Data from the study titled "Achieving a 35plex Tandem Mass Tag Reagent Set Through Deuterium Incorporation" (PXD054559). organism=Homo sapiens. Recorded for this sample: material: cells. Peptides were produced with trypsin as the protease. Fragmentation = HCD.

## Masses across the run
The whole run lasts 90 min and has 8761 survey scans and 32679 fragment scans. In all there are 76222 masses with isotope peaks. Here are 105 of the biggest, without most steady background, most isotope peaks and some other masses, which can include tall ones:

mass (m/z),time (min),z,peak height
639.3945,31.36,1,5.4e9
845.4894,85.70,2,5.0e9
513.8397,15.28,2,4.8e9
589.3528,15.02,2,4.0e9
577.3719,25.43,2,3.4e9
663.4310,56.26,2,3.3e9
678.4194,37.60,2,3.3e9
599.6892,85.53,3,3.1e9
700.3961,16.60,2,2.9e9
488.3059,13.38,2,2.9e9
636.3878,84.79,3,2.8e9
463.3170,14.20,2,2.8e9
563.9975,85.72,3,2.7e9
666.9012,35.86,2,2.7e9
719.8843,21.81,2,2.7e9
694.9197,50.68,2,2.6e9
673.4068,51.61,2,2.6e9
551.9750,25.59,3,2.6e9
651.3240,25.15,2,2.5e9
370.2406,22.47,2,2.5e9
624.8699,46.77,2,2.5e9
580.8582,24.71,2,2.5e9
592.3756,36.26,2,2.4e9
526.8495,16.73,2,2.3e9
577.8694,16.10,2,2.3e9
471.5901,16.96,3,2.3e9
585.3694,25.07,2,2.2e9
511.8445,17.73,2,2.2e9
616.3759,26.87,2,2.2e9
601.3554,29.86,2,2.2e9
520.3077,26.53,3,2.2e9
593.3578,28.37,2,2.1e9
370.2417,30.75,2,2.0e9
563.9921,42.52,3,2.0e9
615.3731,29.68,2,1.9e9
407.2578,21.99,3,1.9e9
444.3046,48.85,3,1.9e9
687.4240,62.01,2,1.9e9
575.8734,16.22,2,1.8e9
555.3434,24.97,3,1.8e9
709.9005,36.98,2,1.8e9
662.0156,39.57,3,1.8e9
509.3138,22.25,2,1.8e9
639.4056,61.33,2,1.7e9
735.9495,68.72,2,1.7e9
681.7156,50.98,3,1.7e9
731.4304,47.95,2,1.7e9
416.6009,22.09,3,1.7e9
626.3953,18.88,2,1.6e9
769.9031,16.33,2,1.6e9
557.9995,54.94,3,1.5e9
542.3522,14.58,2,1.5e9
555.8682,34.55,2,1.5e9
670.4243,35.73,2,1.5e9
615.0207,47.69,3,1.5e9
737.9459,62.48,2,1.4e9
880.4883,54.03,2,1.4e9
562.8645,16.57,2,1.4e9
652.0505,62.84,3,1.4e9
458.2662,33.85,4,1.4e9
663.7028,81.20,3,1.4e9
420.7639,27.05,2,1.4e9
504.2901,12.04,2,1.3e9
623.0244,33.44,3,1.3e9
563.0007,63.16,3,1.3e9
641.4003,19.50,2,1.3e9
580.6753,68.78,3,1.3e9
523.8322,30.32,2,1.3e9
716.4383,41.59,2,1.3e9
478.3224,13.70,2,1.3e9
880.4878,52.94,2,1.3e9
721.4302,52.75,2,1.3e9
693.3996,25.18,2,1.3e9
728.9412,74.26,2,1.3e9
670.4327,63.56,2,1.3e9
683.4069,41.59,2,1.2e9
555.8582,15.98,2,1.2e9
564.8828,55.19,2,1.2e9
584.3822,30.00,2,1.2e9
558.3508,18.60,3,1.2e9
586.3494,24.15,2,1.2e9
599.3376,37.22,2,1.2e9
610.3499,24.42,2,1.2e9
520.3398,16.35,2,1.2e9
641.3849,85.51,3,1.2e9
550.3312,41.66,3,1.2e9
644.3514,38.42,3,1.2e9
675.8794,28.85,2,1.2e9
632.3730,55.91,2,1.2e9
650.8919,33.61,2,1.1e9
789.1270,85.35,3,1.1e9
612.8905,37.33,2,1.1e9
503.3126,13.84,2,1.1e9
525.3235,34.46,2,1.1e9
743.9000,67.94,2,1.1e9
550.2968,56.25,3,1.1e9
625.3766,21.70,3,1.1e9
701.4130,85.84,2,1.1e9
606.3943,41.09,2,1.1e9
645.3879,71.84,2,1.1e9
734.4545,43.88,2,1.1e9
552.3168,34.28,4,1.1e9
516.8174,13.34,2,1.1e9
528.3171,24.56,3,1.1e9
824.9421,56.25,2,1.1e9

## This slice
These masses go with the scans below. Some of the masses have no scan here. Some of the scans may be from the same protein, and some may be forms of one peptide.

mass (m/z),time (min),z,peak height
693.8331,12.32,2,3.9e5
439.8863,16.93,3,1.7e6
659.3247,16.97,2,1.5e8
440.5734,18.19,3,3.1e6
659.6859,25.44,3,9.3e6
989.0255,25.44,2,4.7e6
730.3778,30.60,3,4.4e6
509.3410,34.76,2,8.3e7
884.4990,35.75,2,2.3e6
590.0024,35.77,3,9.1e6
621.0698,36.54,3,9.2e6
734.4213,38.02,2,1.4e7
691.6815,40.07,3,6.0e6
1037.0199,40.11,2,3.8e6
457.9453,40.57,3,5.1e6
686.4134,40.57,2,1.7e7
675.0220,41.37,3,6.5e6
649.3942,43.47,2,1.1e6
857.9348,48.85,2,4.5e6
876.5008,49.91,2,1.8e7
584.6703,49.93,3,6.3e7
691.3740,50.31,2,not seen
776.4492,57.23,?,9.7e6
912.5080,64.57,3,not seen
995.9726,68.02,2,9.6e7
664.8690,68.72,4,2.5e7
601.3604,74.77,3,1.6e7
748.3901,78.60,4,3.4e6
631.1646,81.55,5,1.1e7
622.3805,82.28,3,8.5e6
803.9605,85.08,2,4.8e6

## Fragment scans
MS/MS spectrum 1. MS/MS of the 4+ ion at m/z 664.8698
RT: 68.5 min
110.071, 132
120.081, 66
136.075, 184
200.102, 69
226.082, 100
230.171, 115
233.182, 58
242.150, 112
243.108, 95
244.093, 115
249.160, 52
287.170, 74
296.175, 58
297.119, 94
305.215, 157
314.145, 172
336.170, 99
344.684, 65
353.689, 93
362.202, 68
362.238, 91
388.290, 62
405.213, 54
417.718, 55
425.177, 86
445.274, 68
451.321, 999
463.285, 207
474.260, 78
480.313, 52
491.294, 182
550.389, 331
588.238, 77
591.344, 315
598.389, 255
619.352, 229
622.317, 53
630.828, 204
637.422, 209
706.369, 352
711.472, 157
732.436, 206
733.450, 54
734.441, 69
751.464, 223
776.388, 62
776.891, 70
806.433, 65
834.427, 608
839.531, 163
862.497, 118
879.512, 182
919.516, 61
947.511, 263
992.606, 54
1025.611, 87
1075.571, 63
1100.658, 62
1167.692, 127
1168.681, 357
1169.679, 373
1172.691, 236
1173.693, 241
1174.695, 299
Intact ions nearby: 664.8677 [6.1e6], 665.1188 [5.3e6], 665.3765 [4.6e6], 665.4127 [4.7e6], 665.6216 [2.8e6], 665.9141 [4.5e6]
Peak annotations:
mz,ion
451.321,y1
550.389,y2
637.422,y3
751.464,y4
992.606,y6
362.238,b1
463.285,b2
591.344,b3
706.369,b4
834.427,b5
947.511,b6
1075.571,b7
733.450,y4-H2O
862.497,y5-NH3
445.274,b2-H2O
806.433,a5
919.516,a6
200.102,int. AQ
242.150,int. QI
243.108,int. QN
244.093,int. QD
314.145,int. QNA
405.213,int. QYL
136.075,imm(Y)
305.215,intact tag
Best hit: [TMTpro]-GTQDQIQNAQYLLQNSVK[TMTpro]
Estimated probability: 99%
Protein: Heterogeneous nuclear ribonucleoprotein K (HNRNPK, P61978)

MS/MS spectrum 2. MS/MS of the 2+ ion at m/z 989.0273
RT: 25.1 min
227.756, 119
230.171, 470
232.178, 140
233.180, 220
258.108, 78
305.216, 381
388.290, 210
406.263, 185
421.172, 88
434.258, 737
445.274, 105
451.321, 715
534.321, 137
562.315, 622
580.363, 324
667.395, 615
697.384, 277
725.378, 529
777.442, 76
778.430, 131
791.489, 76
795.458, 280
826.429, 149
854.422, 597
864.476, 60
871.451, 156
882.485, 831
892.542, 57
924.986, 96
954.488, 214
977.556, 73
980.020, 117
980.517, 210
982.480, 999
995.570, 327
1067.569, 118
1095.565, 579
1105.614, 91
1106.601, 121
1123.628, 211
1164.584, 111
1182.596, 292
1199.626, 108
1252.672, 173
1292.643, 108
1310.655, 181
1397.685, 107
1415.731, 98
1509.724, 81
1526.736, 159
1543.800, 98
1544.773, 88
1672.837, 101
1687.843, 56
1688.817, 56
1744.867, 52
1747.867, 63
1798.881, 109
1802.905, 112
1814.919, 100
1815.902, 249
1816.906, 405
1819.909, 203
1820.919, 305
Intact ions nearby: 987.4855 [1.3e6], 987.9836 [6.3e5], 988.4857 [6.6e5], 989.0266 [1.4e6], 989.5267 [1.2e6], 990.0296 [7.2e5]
Peak annotations:
mz,ion
451.321,y1
580.363,y2
667.395,y3
795.458,y4
882.485,y5
995.570,y6
1123.628,y7
1252.672,y8
1415.731,y9
1543.800,y10
434.258,b1
562.315,b2
725.378,b3
854.422,b4
982.480,b5
1095.565,b6
1182.596,b7
1310.655,b8
1397.685,b9
1526.736,b10
777.442,y4-H2O
778.430,y4-NH3
864.476,y5-H2O
977.556,y6-H2O
1105.614,y7-H2O
1106.601,y7-NH3
1164.584,b7-H2O
1292.643,b8-H2O
406.263,a1
534.321,a2
697.384,a3
826.429,a4
954.488,a5
1067.569,a6
980.020,parent-H2O²⁺
980.517,parent-NH3²⁺
258.108,int. EQ
421.172,int. QYE
305.216,intact tag
Best hit: [TMTpro]-EQYEQLSQSEK[TMTpro]
Estimated probability: 99%
Protein: Partitioning defective 3 homolog (PARD3, Q8TEW0)

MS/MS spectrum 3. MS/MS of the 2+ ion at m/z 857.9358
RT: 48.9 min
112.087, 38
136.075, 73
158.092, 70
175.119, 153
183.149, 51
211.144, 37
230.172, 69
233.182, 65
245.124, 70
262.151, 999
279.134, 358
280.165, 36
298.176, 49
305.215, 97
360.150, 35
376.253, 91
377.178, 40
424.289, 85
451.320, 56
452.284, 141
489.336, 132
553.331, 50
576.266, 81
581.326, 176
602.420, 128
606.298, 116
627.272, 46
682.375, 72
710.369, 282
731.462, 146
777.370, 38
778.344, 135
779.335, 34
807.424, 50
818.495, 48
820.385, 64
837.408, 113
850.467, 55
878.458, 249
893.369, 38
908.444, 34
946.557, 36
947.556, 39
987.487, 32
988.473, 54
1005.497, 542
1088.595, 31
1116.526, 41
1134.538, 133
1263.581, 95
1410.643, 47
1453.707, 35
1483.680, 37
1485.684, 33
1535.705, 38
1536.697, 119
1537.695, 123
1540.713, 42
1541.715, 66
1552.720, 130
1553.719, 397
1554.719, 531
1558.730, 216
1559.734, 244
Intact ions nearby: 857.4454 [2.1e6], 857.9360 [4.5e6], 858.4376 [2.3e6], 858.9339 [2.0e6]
Peak annotations:
mz,ion
175.119,y1
262.151,y2
377.178,y3
627.272,y5
837.408,y7
908.444,y8
1005.497,y9
1134.538,y10
1263.581,y11
452.284,b1
581.326,b2
710.369,b3
807.424,b4
878.458,b5
1088.595,b7
1453.707,b10
158.092,y1-NH3
245.124,y2-NH3
360.150,y3-NH3
820.385,y7-NH3
987.487,y9-H2O
988.473,y9-NH3
1116.526,y10-H2O
424.289,a1
553.331,a2
682.375,a3
850.467,a5
183.149,int. PL-CO
211.144,int. PL
280.165,int. PLS-H2O
298.176,int. PLS
576.266,int. PLSYD
112.087,imm(R-NH3)
136.075,imm(Y)
305.215,intact tag
Best hit: [TMTpro]-FEEPAPLSYDSR
Estimated probability: 99%
Protein: Tight junction protein 1 (TJP1, Q07157)

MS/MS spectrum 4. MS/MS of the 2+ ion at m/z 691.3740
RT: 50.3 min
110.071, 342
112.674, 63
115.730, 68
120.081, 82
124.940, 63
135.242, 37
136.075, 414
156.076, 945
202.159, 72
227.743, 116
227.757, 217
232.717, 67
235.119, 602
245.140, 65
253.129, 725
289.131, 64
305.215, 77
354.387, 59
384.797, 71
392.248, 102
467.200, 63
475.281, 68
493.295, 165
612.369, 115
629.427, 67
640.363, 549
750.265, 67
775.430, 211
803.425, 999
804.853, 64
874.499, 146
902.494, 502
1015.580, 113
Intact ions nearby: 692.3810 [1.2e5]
Peak annotations:
mz,ion
156.076,y1
253.129,y2
392.248,b1
493.295,b2
640.363,b3
803.425,b4
902.494,b5
1015.580,b6
235.119,y2-H2O
475.281,b2-H2O
612.369,a3
775.430,a4
874.499,a5
110.071,imm(H)
120.081,imm(F)
136.075,imm(Y)
305.215,intact tag
Best hit: [TMTpro]-STFYVLNPH
Estimated probability: 99%
Protein: Separin (ESPL1, Q14674)

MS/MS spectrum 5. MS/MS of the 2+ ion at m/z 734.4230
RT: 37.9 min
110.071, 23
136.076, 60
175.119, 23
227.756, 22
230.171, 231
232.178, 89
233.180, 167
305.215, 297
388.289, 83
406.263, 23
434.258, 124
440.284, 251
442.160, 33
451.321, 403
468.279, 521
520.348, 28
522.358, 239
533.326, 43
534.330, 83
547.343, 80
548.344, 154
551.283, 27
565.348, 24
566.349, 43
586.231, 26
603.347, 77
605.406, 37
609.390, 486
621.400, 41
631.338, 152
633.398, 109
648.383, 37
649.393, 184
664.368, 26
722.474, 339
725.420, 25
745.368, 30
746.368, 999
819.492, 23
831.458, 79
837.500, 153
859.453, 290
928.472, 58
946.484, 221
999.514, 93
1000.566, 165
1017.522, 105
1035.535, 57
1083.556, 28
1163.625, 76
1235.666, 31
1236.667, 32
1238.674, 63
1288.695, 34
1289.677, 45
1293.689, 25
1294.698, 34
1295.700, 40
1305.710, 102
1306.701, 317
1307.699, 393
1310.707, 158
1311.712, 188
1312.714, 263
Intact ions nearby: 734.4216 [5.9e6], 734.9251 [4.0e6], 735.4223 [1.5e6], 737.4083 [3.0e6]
Peak annotations:
mz,ion
451.321,y1
522.358,y2
609.390,y3
722.474,y4
837.500,y5
1000.566,y6
468.279,b1
631.338,b2
746.368,b3
859.453,b4
946.484,b5
1017.522,b6
819.492,y5-H2O
928.472,b5-H2O
999.514,b6-H2O
440.284,a1
603.347,a2
831.458,a4
725.420,parent-H2O²⁺
136.076,imm(Y)
305.215,intact tag
Best hit: [TMTpro]-YYDISAK[TMTpro]
Estimated probability: 99%
Protein: GTP-binding nuclear protein Ran (RAN, P62826)

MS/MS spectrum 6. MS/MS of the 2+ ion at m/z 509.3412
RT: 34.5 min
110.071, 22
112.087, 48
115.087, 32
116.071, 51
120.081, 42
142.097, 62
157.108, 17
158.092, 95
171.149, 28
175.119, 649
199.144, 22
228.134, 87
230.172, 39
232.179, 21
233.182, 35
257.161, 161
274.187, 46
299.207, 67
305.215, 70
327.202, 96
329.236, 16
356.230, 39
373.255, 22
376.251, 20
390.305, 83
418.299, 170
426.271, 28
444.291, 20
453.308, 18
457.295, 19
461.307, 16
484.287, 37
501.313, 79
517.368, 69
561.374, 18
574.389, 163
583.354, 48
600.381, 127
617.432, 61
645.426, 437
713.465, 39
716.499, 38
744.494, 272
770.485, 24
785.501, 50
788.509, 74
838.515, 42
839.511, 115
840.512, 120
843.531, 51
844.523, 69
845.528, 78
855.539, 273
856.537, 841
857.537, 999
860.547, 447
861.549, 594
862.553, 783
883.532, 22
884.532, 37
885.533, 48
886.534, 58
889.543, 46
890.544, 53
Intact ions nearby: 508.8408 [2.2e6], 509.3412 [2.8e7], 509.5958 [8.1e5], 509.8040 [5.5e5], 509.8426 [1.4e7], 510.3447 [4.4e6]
Peak annotations:
mz,ion
175.119,y1
274.187,y2
373.255,y3
444.291,y4
501.313,y5
600.381,y6
418.299,b1
517.368,b2
574.389,b3
645.426,b4
744.494,b5
157.108,y1-H2O
158.092,y1-NH3
257.161,y2-NH3
356.230,y3-NH3
484.287,y5-NH3
583.354,y6-NH3
390.305,a1
617.432,a4
716.499,a5
228.134,int. VGA
327.202,int. VGAV
112.087,imm(R-NH3)
305.215,intact tag
Best hit: [TMTpro]-IVGAVVR
Estimated probability: 99%
Protein: Leucine-rich repeat-containing protein 47 (LRRC47, Q8N1G4)

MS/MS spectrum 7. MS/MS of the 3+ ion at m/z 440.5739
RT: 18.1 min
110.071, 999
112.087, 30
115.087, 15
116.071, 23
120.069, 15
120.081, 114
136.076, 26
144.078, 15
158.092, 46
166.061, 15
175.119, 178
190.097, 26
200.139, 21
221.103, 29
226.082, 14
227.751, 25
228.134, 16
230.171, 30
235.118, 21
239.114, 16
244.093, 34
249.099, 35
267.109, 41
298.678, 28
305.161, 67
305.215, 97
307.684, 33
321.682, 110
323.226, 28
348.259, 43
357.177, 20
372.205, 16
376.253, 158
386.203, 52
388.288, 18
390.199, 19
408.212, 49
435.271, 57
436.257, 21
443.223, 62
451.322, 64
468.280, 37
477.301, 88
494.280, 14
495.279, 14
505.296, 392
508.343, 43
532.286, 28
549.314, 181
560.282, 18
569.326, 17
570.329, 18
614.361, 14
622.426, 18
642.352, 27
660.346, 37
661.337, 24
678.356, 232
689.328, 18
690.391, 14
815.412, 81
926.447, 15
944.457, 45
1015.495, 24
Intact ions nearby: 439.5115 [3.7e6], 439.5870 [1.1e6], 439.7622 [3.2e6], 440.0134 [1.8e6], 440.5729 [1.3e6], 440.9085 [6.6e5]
Peak annotations:
mz,ion
175.119,y1
435.271,y3
549.314,y4
678.356,y5
815.412,y6
408.212,y6²⁺
944.457,y7
376.253,b1
505.296,b2
642.352,b3
321.682,b3²⁺
386.203,b4²⁺
443.223,b5²⁺
158.092,y1-NH3
305.161,y2-NH3
532.286,y4-NH3
660.346,y5-H2O
661.337,y5-NH3
926.447,y7-H2O
348.259,a1
477.301,a2
614.361,a3
200.139,int. NL-CO
226.082,int. EN-H2O
228.134,int. NL
239.114,int. EH-CO
244.093,int. EN
249.099,int. EH-H2O
267.109,int. EH
357.177,int. ENL
110.071,imm(H)
112.087,imm(R-NH3)
120.081,imm(F)
305.215,intact tag
Best hit: [TMTpro]-AEHENLFR
Estimated probability: 99%
Protein: Partitioning defective 3 homolog (PARD3, Q8TEW0)

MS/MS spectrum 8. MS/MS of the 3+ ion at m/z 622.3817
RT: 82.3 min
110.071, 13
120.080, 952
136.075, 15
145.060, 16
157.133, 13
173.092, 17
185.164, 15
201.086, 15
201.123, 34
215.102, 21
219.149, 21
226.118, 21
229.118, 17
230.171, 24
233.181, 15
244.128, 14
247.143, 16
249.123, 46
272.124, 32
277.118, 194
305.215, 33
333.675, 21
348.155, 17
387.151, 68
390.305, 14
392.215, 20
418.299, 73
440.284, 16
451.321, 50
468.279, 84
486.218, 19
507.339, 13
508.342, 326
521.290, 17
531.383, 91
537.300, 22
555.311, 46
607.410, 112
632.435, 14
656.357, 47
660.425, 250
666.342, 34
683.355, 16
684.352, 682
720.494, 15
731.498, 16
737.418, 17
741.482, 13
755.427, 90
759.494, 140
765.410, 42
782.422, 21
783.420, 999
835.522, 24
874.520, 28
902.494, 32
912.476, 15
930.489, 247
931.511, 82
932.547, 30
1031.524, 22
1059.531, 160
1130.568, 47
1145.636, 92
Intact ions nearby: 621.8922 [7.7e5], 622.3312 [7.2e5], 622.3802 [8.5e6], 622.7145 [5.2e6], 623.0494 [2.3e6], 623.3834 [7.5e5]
Peak annotations:
mz,ion
451.321,y1
508.342,y2
607.410,y3
720.494,y4
835.522,y5
418.299,b1
531.383,b2
660.425,b3
759.494,b4
874.520,b5
1145.636,b8
741.482,b4-H2O
390.305,a1
632.435,a3
731.498,a4
272.124,int. VN[Deamidated]G
387.151,int. N[Deamidated]GVD
305.215,intact tag
Best hit: [TMTpro]-LIEVN[Deamidated]GVDLVGK[TMTpro]
Estimated probability: 99%
Protein: Partitioning defective 3 homolog (PARD3, Q8TEW0)

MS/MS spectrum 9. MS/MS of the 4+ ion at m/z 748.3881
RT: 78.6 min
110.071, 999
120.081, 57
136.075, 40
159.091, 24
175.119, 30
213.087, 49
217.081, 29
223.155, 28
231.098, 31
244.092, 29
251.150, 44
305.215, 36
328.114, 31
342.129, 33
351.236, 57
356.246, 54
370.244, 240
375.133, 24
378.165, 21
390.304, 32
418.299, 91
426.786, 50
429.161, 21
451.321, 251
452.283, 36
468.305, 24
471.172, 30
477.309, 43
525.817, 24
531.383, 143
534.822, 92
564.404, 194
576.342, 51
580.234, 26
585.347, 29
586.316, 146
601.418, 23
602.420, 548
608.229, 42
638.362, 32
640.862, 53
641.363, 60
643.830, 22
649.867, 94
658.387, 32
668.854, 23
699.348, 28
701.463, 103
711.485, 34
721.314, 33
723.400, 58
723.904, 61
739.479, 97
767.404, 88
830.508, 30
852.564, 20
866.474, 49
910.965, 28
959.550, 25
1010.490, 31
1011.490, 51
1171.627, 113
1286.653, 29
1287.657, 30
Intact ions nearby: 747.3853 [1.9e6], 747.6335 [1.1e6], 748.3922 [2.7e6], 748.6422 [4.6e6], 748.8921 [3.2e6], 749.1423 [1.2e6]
Peak annotations: none made
Best hit: unidentified

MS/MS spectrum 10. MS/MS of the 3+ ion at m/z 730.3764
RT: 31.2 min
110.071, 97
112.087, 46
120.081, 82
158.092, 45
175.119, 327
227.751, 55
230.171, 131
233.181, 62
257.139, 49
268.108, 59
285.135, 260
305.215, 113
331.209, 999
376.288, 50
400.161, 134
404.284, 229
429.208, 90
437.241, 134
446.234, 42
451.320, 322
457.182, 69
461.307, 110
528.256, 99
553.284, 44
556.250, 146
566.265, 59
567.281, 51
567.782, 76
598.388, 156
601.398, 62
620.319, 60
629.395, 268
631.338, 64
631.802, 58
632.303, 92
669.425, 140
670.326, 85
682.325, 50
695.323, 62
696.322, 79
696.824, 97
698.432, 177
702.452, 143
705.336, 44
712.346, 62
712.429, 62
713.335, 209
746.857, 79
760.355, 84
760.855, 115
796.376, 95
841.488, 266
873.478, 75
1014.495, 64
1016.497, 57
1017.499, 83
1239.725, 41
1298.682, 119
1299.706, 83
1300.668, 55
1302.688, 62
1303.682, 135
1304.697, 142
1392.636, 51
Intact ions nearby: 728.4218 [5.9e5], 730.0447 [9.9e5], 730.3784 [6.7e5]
Peak annotations:
mz,ion
451.320,y1
598.388,y2
669.425,y3
873.478,b5
437.241,b5²⁺
567.281,b7²⁺
631.802,b8²⁺
696.322,b9²⁺
760.355,b10²⁺
112.087,imm(R-NH3)
120.081,imm(F)
305.215,intact tag
567.782,b7²⁺+i
632.303,b8²⁺+i
696.824,b9²⁺+i
760.855,b10²⁺+i
Best hit: [TMTpro]-RPAEDMEEEQAFK[TMTpro] with an M+1 precursor
Estimated probability: 85%
Could also be: [TMTpro]-RPAEDMEEEQ[Deamidated]AFK[TMTpro] (5%)
The 1 Da shift has two readings: isotope or deamidation.
Protein: Heterogeneous nuclear ribonucleoprotein K (HNRNPK, P61978)

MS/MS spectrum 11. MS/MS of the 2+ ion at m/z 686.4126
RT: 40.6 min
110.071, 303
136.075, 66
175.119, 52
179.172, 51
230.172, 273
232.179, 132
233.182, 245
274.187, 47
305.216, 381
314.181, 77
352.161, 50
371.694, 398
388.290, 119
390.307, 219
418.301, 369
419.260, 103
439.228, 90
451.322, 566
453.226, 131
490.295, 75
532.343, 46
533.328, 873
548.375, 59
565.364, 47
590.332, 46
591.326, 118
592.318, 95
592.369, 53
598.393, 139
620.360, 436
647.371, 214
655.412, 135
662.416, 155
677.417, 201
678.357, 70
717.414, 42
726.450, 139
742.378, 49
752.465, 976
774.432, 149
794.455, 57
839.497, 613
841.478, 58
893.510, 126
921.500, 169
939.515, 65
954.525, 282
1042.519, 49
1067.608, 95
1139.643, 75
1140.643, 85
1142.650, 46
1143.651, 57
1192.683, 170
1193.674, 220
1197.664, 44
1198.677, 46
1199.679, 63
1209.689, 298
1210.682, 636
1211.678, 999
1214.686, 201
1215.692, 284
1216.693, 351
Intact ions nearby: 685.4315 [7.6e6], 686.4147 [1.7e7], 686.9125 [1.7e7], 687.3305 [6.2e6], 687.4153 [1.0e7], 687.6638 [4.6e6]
Peak annotations:
mz,ion
451.322,y1
598.393,y2
655.412,y3
752.465,y4
839.497,y5
954.525,y6
418.301,b1
533.328,b2
620.360,b3
717.414,b4
774.432,b5
921.500,b6
390.307,a1
592.369,a3
893.510,a6
305.216,intact tag
Best hit: [TMTpro]-IDSPGFK[TMTpro]
Estimated probability: 99%
Protein: Tight junction protein 1 (TJP1, Q07157)

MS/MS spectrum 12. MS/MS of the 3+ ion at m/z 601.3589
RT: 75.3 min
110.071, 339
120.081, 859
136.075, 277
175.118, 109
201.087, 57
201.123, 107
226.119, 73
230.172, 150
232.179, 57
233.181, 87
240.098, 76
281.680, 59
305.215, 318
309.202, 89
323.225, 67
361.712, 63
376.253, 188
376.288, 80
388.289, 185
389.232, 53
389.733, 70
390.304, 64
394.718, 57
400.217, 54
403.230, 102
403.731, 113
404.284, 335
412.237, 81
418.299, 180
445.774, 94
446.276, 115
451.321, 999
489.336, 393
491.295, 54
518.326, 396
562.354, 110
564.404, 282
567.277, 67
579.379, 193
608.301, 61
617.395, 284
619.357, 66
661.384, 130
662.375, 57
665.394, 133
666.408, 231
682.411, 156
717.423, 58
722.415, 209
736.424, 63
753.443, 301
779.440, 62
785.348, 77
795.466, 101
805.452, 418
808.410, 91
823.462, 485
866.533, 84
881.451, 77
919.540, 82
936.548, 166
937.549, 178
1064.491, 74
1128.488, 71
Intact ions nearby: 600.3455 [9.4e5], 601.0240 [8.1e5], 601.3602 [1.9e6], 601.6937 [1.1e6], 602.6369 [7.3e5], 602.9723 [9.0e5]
Peak annotations:
mz,ion
451.321,y1
579.379,y2
666.408,y3
753.443,y4
866.533,y5
404.284,b1
518.326,b2
665.394,b3
722.415,b4
823.462,b5
936.548,b6
562.354,y2-NH3
281.680,y2-NH3²⁺
805.452,b5-H2O
376.288,a1
795.466,a5
201.123,int. LS
120.081,imm(F)
305.215,intact tag
937.549,b6+i
Best hit: [TMTpro]-VNFGTLLSSQK[TMTpro]
Estimated probability: 99%
Protein: Separin (ESPL1, Q14674)

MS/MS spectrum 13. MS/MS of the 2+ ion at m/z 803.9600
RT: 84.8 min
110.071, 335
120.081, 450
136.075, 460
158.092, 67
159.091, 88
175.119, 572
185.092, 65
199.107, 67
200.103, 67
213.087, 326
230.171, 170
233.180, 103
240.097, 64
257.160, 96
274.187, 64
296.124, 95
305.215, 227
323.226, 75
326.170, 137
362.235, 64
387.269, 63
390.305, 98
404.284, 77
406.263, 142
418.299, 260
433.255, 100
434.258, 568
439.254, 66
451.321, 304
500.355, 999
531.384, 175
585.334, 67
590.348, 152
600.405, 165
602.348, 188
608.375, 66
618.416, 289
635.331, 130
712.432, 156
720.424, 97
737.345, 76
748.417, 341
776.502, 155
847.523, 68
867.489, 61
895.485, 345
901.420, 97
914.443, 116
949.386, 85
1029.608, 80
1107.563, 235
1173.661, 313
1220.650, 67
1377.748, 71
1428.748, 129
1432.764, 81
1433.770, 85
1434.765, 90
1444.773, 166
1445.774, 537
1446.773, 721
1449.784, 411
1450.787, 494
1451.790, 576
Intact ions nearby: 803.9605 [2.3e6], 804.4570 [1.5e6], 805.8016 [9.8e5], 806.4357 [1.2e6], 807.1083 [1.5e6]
Peak annotations:
mz,ion
175.119,y1
274.187,y2
387.269,y3
500.355,y4
712.432,y6
1029.608,y9
1173.661,y11
434.258,b1
635.331,b4
748.417,b5
895.485,b6
1107.563,b8
1220.650,b9
158.092,y1-NH3
257.160,y2-NH3
406.263,a1
720.424,a5
867.489,a6
326.170,int. PDL
439.254,int. PDLL
120.081,imm(F)
305.215,intact tag
Best hit: [TMTpro]-EGSGLFPDLLVR
Estimated probability: 99%
Protein: Dynein axonemal assembly factor 5 (DNAAF5, Q86Y56)

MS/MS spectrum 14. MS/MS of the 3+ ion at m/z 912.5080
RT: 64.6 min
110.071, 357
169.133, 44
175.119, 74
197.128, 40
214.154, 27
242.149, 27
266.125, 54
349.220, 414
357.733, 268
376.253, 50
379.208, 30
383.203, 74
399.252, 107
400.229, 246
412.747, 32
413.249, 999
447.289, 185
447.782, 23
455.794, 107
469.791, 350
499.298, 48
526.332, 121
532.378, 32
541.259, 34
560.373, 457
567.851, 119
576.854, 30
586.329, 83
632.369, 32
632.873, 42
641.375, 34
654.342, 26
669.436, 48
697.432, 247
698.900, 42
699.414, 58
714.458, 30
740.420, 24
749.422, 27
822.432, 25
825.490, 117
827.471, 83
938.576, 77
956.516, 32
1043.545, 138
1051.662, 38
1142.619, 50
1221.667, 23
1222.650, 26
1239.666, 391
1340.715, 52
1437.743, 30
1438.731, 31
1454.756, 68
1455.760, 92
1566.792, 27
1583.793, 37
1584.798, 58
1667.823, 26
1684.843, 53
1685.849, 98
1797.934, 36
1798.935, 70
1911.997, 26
Peak annotations:
mz,ion
175.119,y1
400.229,y3
499.298,y4
586.329,y5
699.414,y6
827.471,y7
956.516,y8
1043.545,y9
1142.619,y10
1239.666,y11
1340.715,y12
1454.756,y13
1583.793,y14
1684.843,y15
1797.934,y16
376.253,b1
447.289,b2
560.373,b3
697.432,b4
349.220,b4²⁺
825.490,b5
413.249,b5²⁺
938.576,b6
469.791,b6²⁺
1051.662,b7
526.332,b7²⁺
576.854,b8²⁺
641.375,b9²⁺
383.203,y3-NH3
1221.667,y11-H2O
1222.650,y11-NH3
1437.743,y13-NH3
1667.823,y15-NH3
567.851,b8-H2O²⁺
632.369,b9-H2O²⁺
532.378,a3
669.436,a4
169.133,int. PV-CO
197.128,int. PV
214.154,int. QI-CO
242.149,int. QI
266.125,int. HQ
379.208,int. IHQ
541.259,int. PVSEQ
654.342,int. PVSEQL
110.071,imm(H)
632.873,b9-H2O²⁺+i
1455.760,y13+i
1584.798,y14+i
1685.849,y15+i
1798.935,y16+i
Best hit: [TMTpro]-AAIHQILTENTPVSEQLSVPQR
Estimated probability: 99%
Protein: Tudor and KH domain-containing protein (TDRKH, Q9Y2W6)

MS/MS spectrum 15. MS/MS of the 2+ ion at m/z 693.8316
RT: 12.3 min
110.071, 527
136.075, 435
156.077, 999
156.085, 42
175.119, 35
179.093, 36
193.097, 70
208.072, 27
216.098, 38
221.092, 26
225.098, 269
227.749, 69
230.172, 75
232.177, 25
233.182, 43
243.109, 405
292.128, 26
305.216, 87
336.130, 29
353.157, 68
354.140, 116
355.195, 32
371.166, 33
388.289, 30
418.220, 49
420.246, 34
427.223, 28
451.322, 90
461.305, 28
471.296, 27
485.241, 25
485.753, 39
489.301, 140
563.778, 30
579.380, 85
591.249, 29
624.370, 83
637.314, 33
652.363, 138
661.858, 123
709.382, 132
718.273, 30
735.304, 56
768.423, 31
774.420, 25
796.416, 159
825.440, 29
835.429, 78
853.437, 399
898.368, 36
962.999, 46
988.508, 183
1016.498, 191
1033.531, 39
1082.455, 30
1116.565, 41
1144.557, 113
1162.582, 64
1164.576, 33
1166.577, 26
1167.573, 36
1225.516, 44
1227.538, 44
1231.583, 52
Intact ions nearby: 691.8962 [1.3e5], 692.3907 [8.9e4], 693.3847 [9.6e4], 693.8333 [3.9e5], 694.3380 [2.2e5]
Peak annotations: none made
Best hit: none found

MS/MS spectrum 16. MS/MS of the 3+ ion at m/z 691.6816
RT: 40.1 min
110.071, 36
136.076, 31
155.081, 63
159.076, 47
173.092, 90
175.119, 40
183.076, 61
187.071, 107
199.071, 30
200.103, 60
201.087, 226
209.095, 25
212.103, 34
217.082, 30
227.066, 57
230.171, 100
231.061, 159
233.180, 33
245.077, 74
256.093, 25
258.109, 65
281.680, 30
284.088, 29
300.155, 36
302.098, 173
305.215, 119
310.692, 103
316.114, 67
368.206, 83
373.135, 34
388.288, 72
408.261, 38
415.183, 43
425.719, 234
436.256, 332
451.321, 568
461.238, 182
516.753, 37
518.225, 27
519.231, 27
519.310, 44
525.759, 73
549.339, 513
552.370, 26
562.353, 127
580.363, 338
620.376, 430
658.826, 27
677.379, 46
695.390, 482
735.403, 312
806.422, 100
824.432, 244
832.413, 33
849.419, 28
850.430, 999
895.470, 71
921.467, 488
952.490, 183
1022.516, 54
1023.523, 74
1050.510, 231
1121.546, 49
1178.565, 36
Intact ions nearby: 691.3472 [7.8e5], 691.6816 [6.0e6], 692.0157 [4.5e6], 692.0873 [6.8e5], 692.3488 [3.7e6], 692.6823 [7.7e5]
Peak annotations:
mz,ion
451.321,y1
580.363,y2
695.390,y3
824.432,y4
895.470,y5
952.490,y6
1023.523,y7
436.256,b1
549.339,b2
620.376,b3
735.403,b4
850.430,b5
921.467,b6
1050.510,b7
1121.546,b8
1178.565,b9
562.353,y2-H2O
281.680,y2-H2O²⁺
677.379,y3-H2O
806.422,y4-H2O
832.413,b5-H2O
408.261,a1
1022.516,a7
159.076,int. AD-CO
173.092,int. AE-CO
183.076,int. AE-H2O
187.071,int. AD
200.103,int. AGA
201.087,int. AE
217.082,int. ED-CO
227.066,int. ED-H2O
231.061,int. DD
245.077,int. ED
258.109,int. EAG
300.155,int. LAD
302.098,int. ADD
316.114,int. DAE
373.135,int. ADDA
415.183,int. LADD
305.215,intact tag
Best hit: [TMTpro]-MLADDAEAGAEDEK[TMTpro]
Estimated probability: 99%
Protein: Zinc finger CCCH domain-containing protein 4 (ZC3H4, Q9UPT8)

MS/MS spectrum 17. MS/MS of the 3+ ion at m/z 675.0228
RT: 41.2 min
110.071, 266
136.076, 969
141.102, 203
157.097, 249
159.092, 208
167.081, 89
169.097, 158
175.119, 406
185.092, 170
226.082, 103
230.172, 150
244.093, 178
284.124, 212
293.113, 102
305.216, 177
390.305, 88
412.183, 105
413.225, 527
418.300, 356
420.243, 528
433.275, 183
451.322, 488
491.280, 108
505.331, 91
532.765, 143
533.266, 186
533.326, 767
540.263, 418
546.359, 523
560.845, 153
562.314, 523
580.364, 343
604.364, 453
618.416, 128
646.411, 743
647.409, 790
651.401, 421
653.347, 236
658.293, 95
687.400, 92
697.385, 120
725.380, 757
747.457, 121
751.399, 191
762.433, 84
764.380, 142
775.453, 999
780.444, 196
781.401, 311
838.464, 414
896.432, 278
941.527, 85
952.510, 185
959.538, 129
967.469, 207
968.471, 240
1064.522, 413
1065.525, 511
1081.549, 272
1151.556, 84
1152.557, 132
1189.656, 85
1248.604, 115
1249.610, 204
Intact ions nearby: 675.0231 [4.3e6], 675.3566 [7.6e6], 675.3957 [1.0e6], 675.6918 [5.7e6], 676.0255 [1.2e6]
Peak annotations:
mz,ion
175.119,y1
540.263,y5
653.347,y6
781.401,y7
896.432,y8
967.469,y9
1064.522,y10
532.765,y10²⁺
1151.556,y11
1248.604,y12
420.243,b1
533.326,b2
646.411,b3
775.453,b4
959.538,b6
764.380,y7-NH3
941.527,b6-H2O
505.331,a2
618.416,a3
747.457,a4
284.124,int. PAD
412.183,int. PADQ
110.071,imm(H)
305.216,intact tag
533.266,y10²⁺+i
968.471,y9+i
1065.525,y10+i
Best hit: [TMTpro]-DLLEPSPADQLGNGHR
Estimated probability: 99%
Protein: Ankyrin repeat and LEM domain-containing protein 2 (ANKLE2, Q86XL3)

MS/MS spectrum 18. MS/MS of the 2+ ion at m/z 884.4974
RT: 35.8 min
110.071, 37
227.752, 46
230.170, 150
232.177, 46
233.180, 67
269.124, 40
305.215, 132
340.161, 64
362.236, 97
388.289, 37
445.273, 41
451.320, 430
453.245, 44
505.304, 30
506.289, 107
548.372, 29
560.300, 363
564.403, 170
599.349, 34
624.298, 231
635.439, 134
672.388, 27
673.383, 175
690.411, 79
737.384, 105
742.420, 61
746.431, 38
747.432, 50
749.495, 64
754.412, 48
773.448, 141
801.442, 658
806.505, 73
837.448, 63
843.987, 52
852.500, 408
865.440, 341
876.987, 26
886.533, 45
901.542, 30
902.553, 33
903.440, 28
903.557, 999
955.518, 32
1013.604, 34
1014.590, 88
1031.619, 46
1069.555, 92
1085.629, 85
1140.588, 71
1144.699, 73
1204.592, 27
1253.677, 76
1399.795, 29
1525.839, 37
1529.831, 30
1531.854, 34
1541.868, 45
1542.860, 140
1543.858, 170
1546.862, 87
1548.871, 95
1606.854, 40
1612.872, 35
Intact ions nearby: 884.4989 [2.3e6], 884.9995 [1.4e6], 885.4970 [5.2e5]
Peak annotations:
mz,ion
451.320,y1
564.403,y2
635.439,y3
806.505,y5
903.557,y6
1031.619,y7
1144.699,y8
362.236,b1
624.298,b3
737.384,b4
865.440,b5
1204.592,b9
886.533,y6-NH3
1014.590,y7-NH3
445.273,b2-CH4SO
560.300,b3-CH4SO
673.383,b4-CH4SO
801.442,b5-CH4SO
955.518,b7-CH4SO
1069.555,b8-CH4SO
1253.677,b10-CH4SO
837.448,a5
852.500,parent-CH4SO²⁺
269.124,int. PGN
340.161,int. PGNA
453.245,int. PGNAL
305.215,intact tag
Best hit: [TMTpro]-GM[Oxidation]DLQPGNALK[TMTpro]
Estimated probability: 99%
Protein: Leucine-rich repeat-containing protein 47 (LRRC47, Q8N1G4)

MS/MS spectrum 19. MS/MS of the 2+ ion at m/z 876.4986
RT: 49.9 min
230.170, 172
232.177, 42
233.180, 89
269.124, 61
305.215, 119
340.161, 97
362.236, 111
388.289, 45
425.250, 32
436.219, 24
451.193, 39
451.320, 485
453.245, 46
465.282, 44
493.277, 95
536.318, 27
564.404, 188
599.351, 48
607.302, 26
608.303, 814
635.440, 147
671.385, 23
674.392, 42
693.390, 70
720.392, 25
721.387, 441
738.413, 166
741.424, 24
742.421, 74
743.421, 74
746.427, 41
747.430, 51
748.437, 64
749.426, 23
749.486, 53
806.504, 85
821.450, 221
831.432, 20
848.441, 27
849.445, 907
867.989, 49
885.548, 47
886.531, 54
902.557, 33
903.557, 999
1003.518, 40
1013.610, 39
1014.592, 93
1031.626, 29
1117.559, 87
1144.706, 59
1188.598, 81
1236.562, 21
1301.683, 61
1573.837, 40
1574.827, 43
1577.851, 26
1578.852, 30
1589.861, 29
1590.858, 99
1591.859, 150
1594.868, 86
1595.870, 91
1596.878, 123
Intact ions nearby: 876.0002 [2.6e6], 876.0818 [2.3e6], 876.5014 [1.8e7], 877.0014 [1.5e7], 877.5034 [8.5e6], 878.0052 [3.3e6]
Relative to scan 18, this peptide measures about 16.00 Da lighter. The peaks in common include that scan's b1, y1, y2, y3, y5, y6, y7 and y8. Moved by the same mass: that scan's b3 to 608.303, b4 to 721.387, b5 to 849.445, b9 to 1188.598.
Peak annotations:
mz,ion
451.320,y1
564.404,y2
635.440,y3
749.486,y4
806.504,y5
903.557,y6
1031.626,y7
1144.706,y8
362.236,b1
493.277,b2
608.303,b3
721.387,b4
849.445,b5
1003.518,b7
1117.559,b8
1188.598,b9
1301.683,b10
886.531,y6-NH3
1014.592,y7-NH3
831.432,b5-H2O
465.282,a2
693.390,a4
821.450,a5
867.989,parent-NH3²⁺
269.124,int. PGN
340.161,int. PGNA
453.245,int. PGNAL
305.215,intact tag
Best hit: [TMTpro]-GMDLQPGNALK[TMTpro]
Estimated probability: 99%
Protein: Leucine-rich repeat-containing protein 47 (LRRC47, Q8N1G4)

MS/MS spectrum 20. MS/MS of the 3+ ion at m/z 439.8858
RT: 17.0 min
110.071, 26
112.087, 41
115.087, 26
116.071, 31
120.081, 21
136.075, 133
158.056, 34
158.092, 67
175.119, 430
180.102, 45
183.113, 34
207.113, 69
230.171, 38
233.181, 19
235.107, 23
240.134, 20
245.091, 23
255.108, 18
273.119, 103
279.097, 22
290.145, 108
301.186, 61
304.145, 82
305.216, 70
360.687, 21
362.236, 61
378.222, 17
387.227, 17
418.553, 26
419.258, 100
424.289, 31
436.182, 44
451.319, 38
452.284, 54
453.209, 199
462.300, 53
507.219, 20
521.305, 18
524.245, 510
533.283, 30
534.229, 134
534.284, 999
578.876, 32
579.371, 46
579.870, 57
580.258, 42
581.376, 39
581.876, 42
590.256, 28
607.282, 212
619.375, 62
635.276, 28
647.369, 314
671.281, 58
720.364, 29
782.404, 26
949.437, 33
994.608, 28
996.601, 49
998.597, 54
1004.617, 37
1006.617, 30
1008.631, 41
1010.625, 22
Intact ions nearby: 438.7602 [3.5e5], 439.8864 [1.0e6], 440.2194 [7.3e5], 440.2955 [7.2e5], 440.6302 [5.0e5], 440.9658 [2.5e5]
Peak annotations:
mz,ion
175.119,y1
290.145,y2
453.209,y3
524.245,y4
671.281,y5
362.236,b1
419.258,b2
534.284,b3
647.369,b4
158.092,y1-NH3
273.119,y2-NH3
436.182,y3-NH3
507.219,y4-NH3
607.282,y5-CH4SO
720.364,y6-CH4SO
619.375,a4
418.553,parent-CH4SO³⁺
207.113,int. AY-CO
235.107,int. AY
279.097,int. YD
112.087,imm(R-NH3)
136.075,imm(Y)
305.216,intact tag
Best hit: [TMTpro]-GGDLM[Oxidation]AYDR
Estimated probability: 99%
Protein: Heterogeneous nuclear ribonucleoprotein K (HNRNPK, P61978)

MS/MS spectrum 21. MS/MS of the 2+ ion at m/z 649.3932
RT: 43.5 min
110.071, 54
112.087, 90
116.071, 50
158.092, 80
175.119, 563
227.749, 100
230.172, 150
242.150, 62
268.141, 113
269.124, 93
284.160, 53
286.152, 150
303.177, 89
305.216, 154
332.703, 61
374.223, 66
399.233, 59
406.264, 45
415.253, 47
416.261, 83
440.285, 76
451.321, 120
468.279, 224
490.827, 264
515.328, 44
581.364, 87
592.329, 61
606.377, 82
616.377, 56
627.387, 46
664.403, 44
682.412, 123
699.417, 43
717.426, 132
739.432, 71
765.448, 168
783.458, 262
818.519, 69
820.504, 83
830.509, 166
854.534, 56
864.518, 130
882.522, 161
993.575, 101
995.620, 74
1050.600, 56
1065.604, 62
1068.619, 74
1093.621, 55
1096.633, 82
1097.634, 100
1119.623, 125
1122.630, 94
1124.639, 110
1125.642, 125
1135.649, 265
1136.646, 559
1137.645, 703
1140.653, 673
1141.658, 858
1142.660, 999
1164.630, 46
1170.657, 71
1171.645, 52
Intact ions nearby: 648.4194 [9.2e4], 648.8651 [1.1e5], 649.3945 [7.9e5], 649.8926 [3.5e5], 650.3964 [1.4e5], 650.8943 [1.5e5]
Peak annotations:
mz,ion
175.119,y1
303.177,y2
416.261,y3
515.328,y4
616.377,y5
717.426,y6
830.509,y7
468.279,b1
581.364,b2
682.412,b3
783.458,b4
882.522,b5
995.620,b6
158.092,y1-NH3
286.152,y2-NH3
399.233,y3-NH3
699.417,y6-H2O
664.403,b3-H2O
765.448,b4-H2O
864.518,b5-H2O
440.285,a1
854.534,a5
415.253,int. ITTV
112.087,imm(R-NH3)
305.216,intact tag
Best hit: [TMTpro]-YITTVIQR
Estimated probability: 99%
Protein: Serine/threonine-protein phosphatase 2A regulatory subunit B'' subunit alpha (PPP2R3A, Q06190) (or a close relative)

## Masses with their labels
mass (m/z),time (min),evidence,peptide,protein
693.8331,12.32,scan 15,not assigned,-
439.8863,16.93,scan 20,[TMTpro]-GGDLM[Oxidation]AYDR,HNRNPK
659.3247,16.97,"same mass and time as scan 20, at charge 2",[TMTpro]-GGDLM[Oxidation]AYDR,HNRNPK
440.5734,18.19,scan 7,[TMTpro]-AEHENLFR,PARD3
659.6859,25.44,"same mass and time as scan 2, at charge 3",[TMTpro]-EQYEQLSQSEK[TMTpro],PARD3
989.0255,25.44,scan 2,[TMTpro]-EQYEQLSQSEK[TMTpro],PARD3
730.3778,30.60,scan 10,[TMTpro]-RPAEDMEEEQAFK[TMTpro] with an M+1 precursor,HNRNPK
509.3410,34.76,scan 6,[TMTpro]-IVGAVVR,LRRC47
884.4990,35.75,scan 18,[TMTpro]-GM[Oxidation]DLQPGNALK[TMTpro],LRRC47
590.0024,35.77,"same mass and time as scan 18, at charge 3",[TMTpro]-GM[Oxidation]DLQPGNALK[TMTpro],LRRC47
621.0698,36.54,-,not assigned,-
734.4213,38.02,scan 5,[TMTpro]-YYDISAK[TMTpro],RAN
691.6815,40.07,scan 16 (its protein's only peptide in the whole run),[TMTpro]-MLADDAEAGAEDEK[TMTpro],ZC3H4 (rests on one peptide)
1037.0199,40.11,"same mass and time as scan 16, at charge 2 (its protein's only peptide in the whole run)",[TMTpro]-MLADDAEAGAEDEK[TMTpro],ZC3H4 (rests on one peptide)
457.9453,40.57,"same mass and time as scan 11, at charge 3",[TMTpro]-IDSPGFK[TMTpro],TJP1
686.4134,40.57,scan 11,[TMTpro]-IDSPGFK[TMTpro],TJP1
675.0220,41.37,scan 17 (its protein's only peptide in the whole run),[TMTpro]-DLLEPSPADQLGNGHR,ANKLE2 (rests on one peptide)
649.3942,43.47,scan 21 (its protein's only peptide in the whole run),[TMTpro]-YITTVIQR,PPP2R3A (or a close relative) (rests on one peptide)
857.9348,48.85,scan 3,[TMTpro]-FEEPAPLSYDSR,TJP1
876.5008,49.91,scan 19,[TMTpro]-GMDLQPGNALK[TMTpro],LRRC47
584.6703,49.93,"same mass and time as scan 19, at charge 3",[TMTpro]-GMDLQPGNALK[TMTpro],LRRC47
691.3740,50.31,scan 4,[TMTpro]-STFYVLNPH,ESPL1
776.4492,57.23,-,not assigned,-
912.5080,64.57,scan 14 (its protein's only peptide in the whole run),[TMTpro]-AAIHQILTENTPVSEQLSVPQR,TDRKH (rests on one peptide)
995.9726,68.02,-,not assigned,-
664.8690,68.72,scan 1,[TMTpro]-GTQDQIQNAQYLLQNSVK[TMTpro],HNRNPK
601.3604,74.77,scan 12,[TMTpro]-VNFGTLLSSQK[TMTpro],ESPL1
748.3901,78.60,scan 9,not assigned,-
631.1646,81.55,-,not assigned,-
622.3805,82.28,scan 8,[TMTpro]-LIEVN[Deamidated]GVDLVGK[TMTpro],PARD3
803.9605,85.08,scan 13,[TMTpro]-EGSGLFPDLLVR,DNAAF5

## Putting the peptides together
- Scans 1, 10 and 20: 3 peptides of Heterogeneous nuclear ribonucleoprotein K (HNRNPK, P61978). These scans cover residues 22-34, 317-325 and 439-456 of its 463 residues.
- Scans 2, 7 and 8: 3 peptides of Partitioning defective 3 homolog (PARD3, Q8TEW0). These scans cover residues 312-319, 364-374 and 511-522 of its 1356 residues.
- Scans 3 and 11: 2 peptides of Tight junction protein 1 (TJP1, Q07157). These scans cover residues 910-916 and 1132-1143 of its 1748 residues.
- Scans 4 and 12: 2 peptides of Separin (ESPL1, Q14674). These scans cover residues 7-17 and 1947-1955 of its 2120 residues.
- Scans 6, 18 and 19: 2 peptides of Leucine-rich repeat-containing protein 47 (LRRC47, Q8N1G4). These scans cover residues 336-353 of its 583 residues.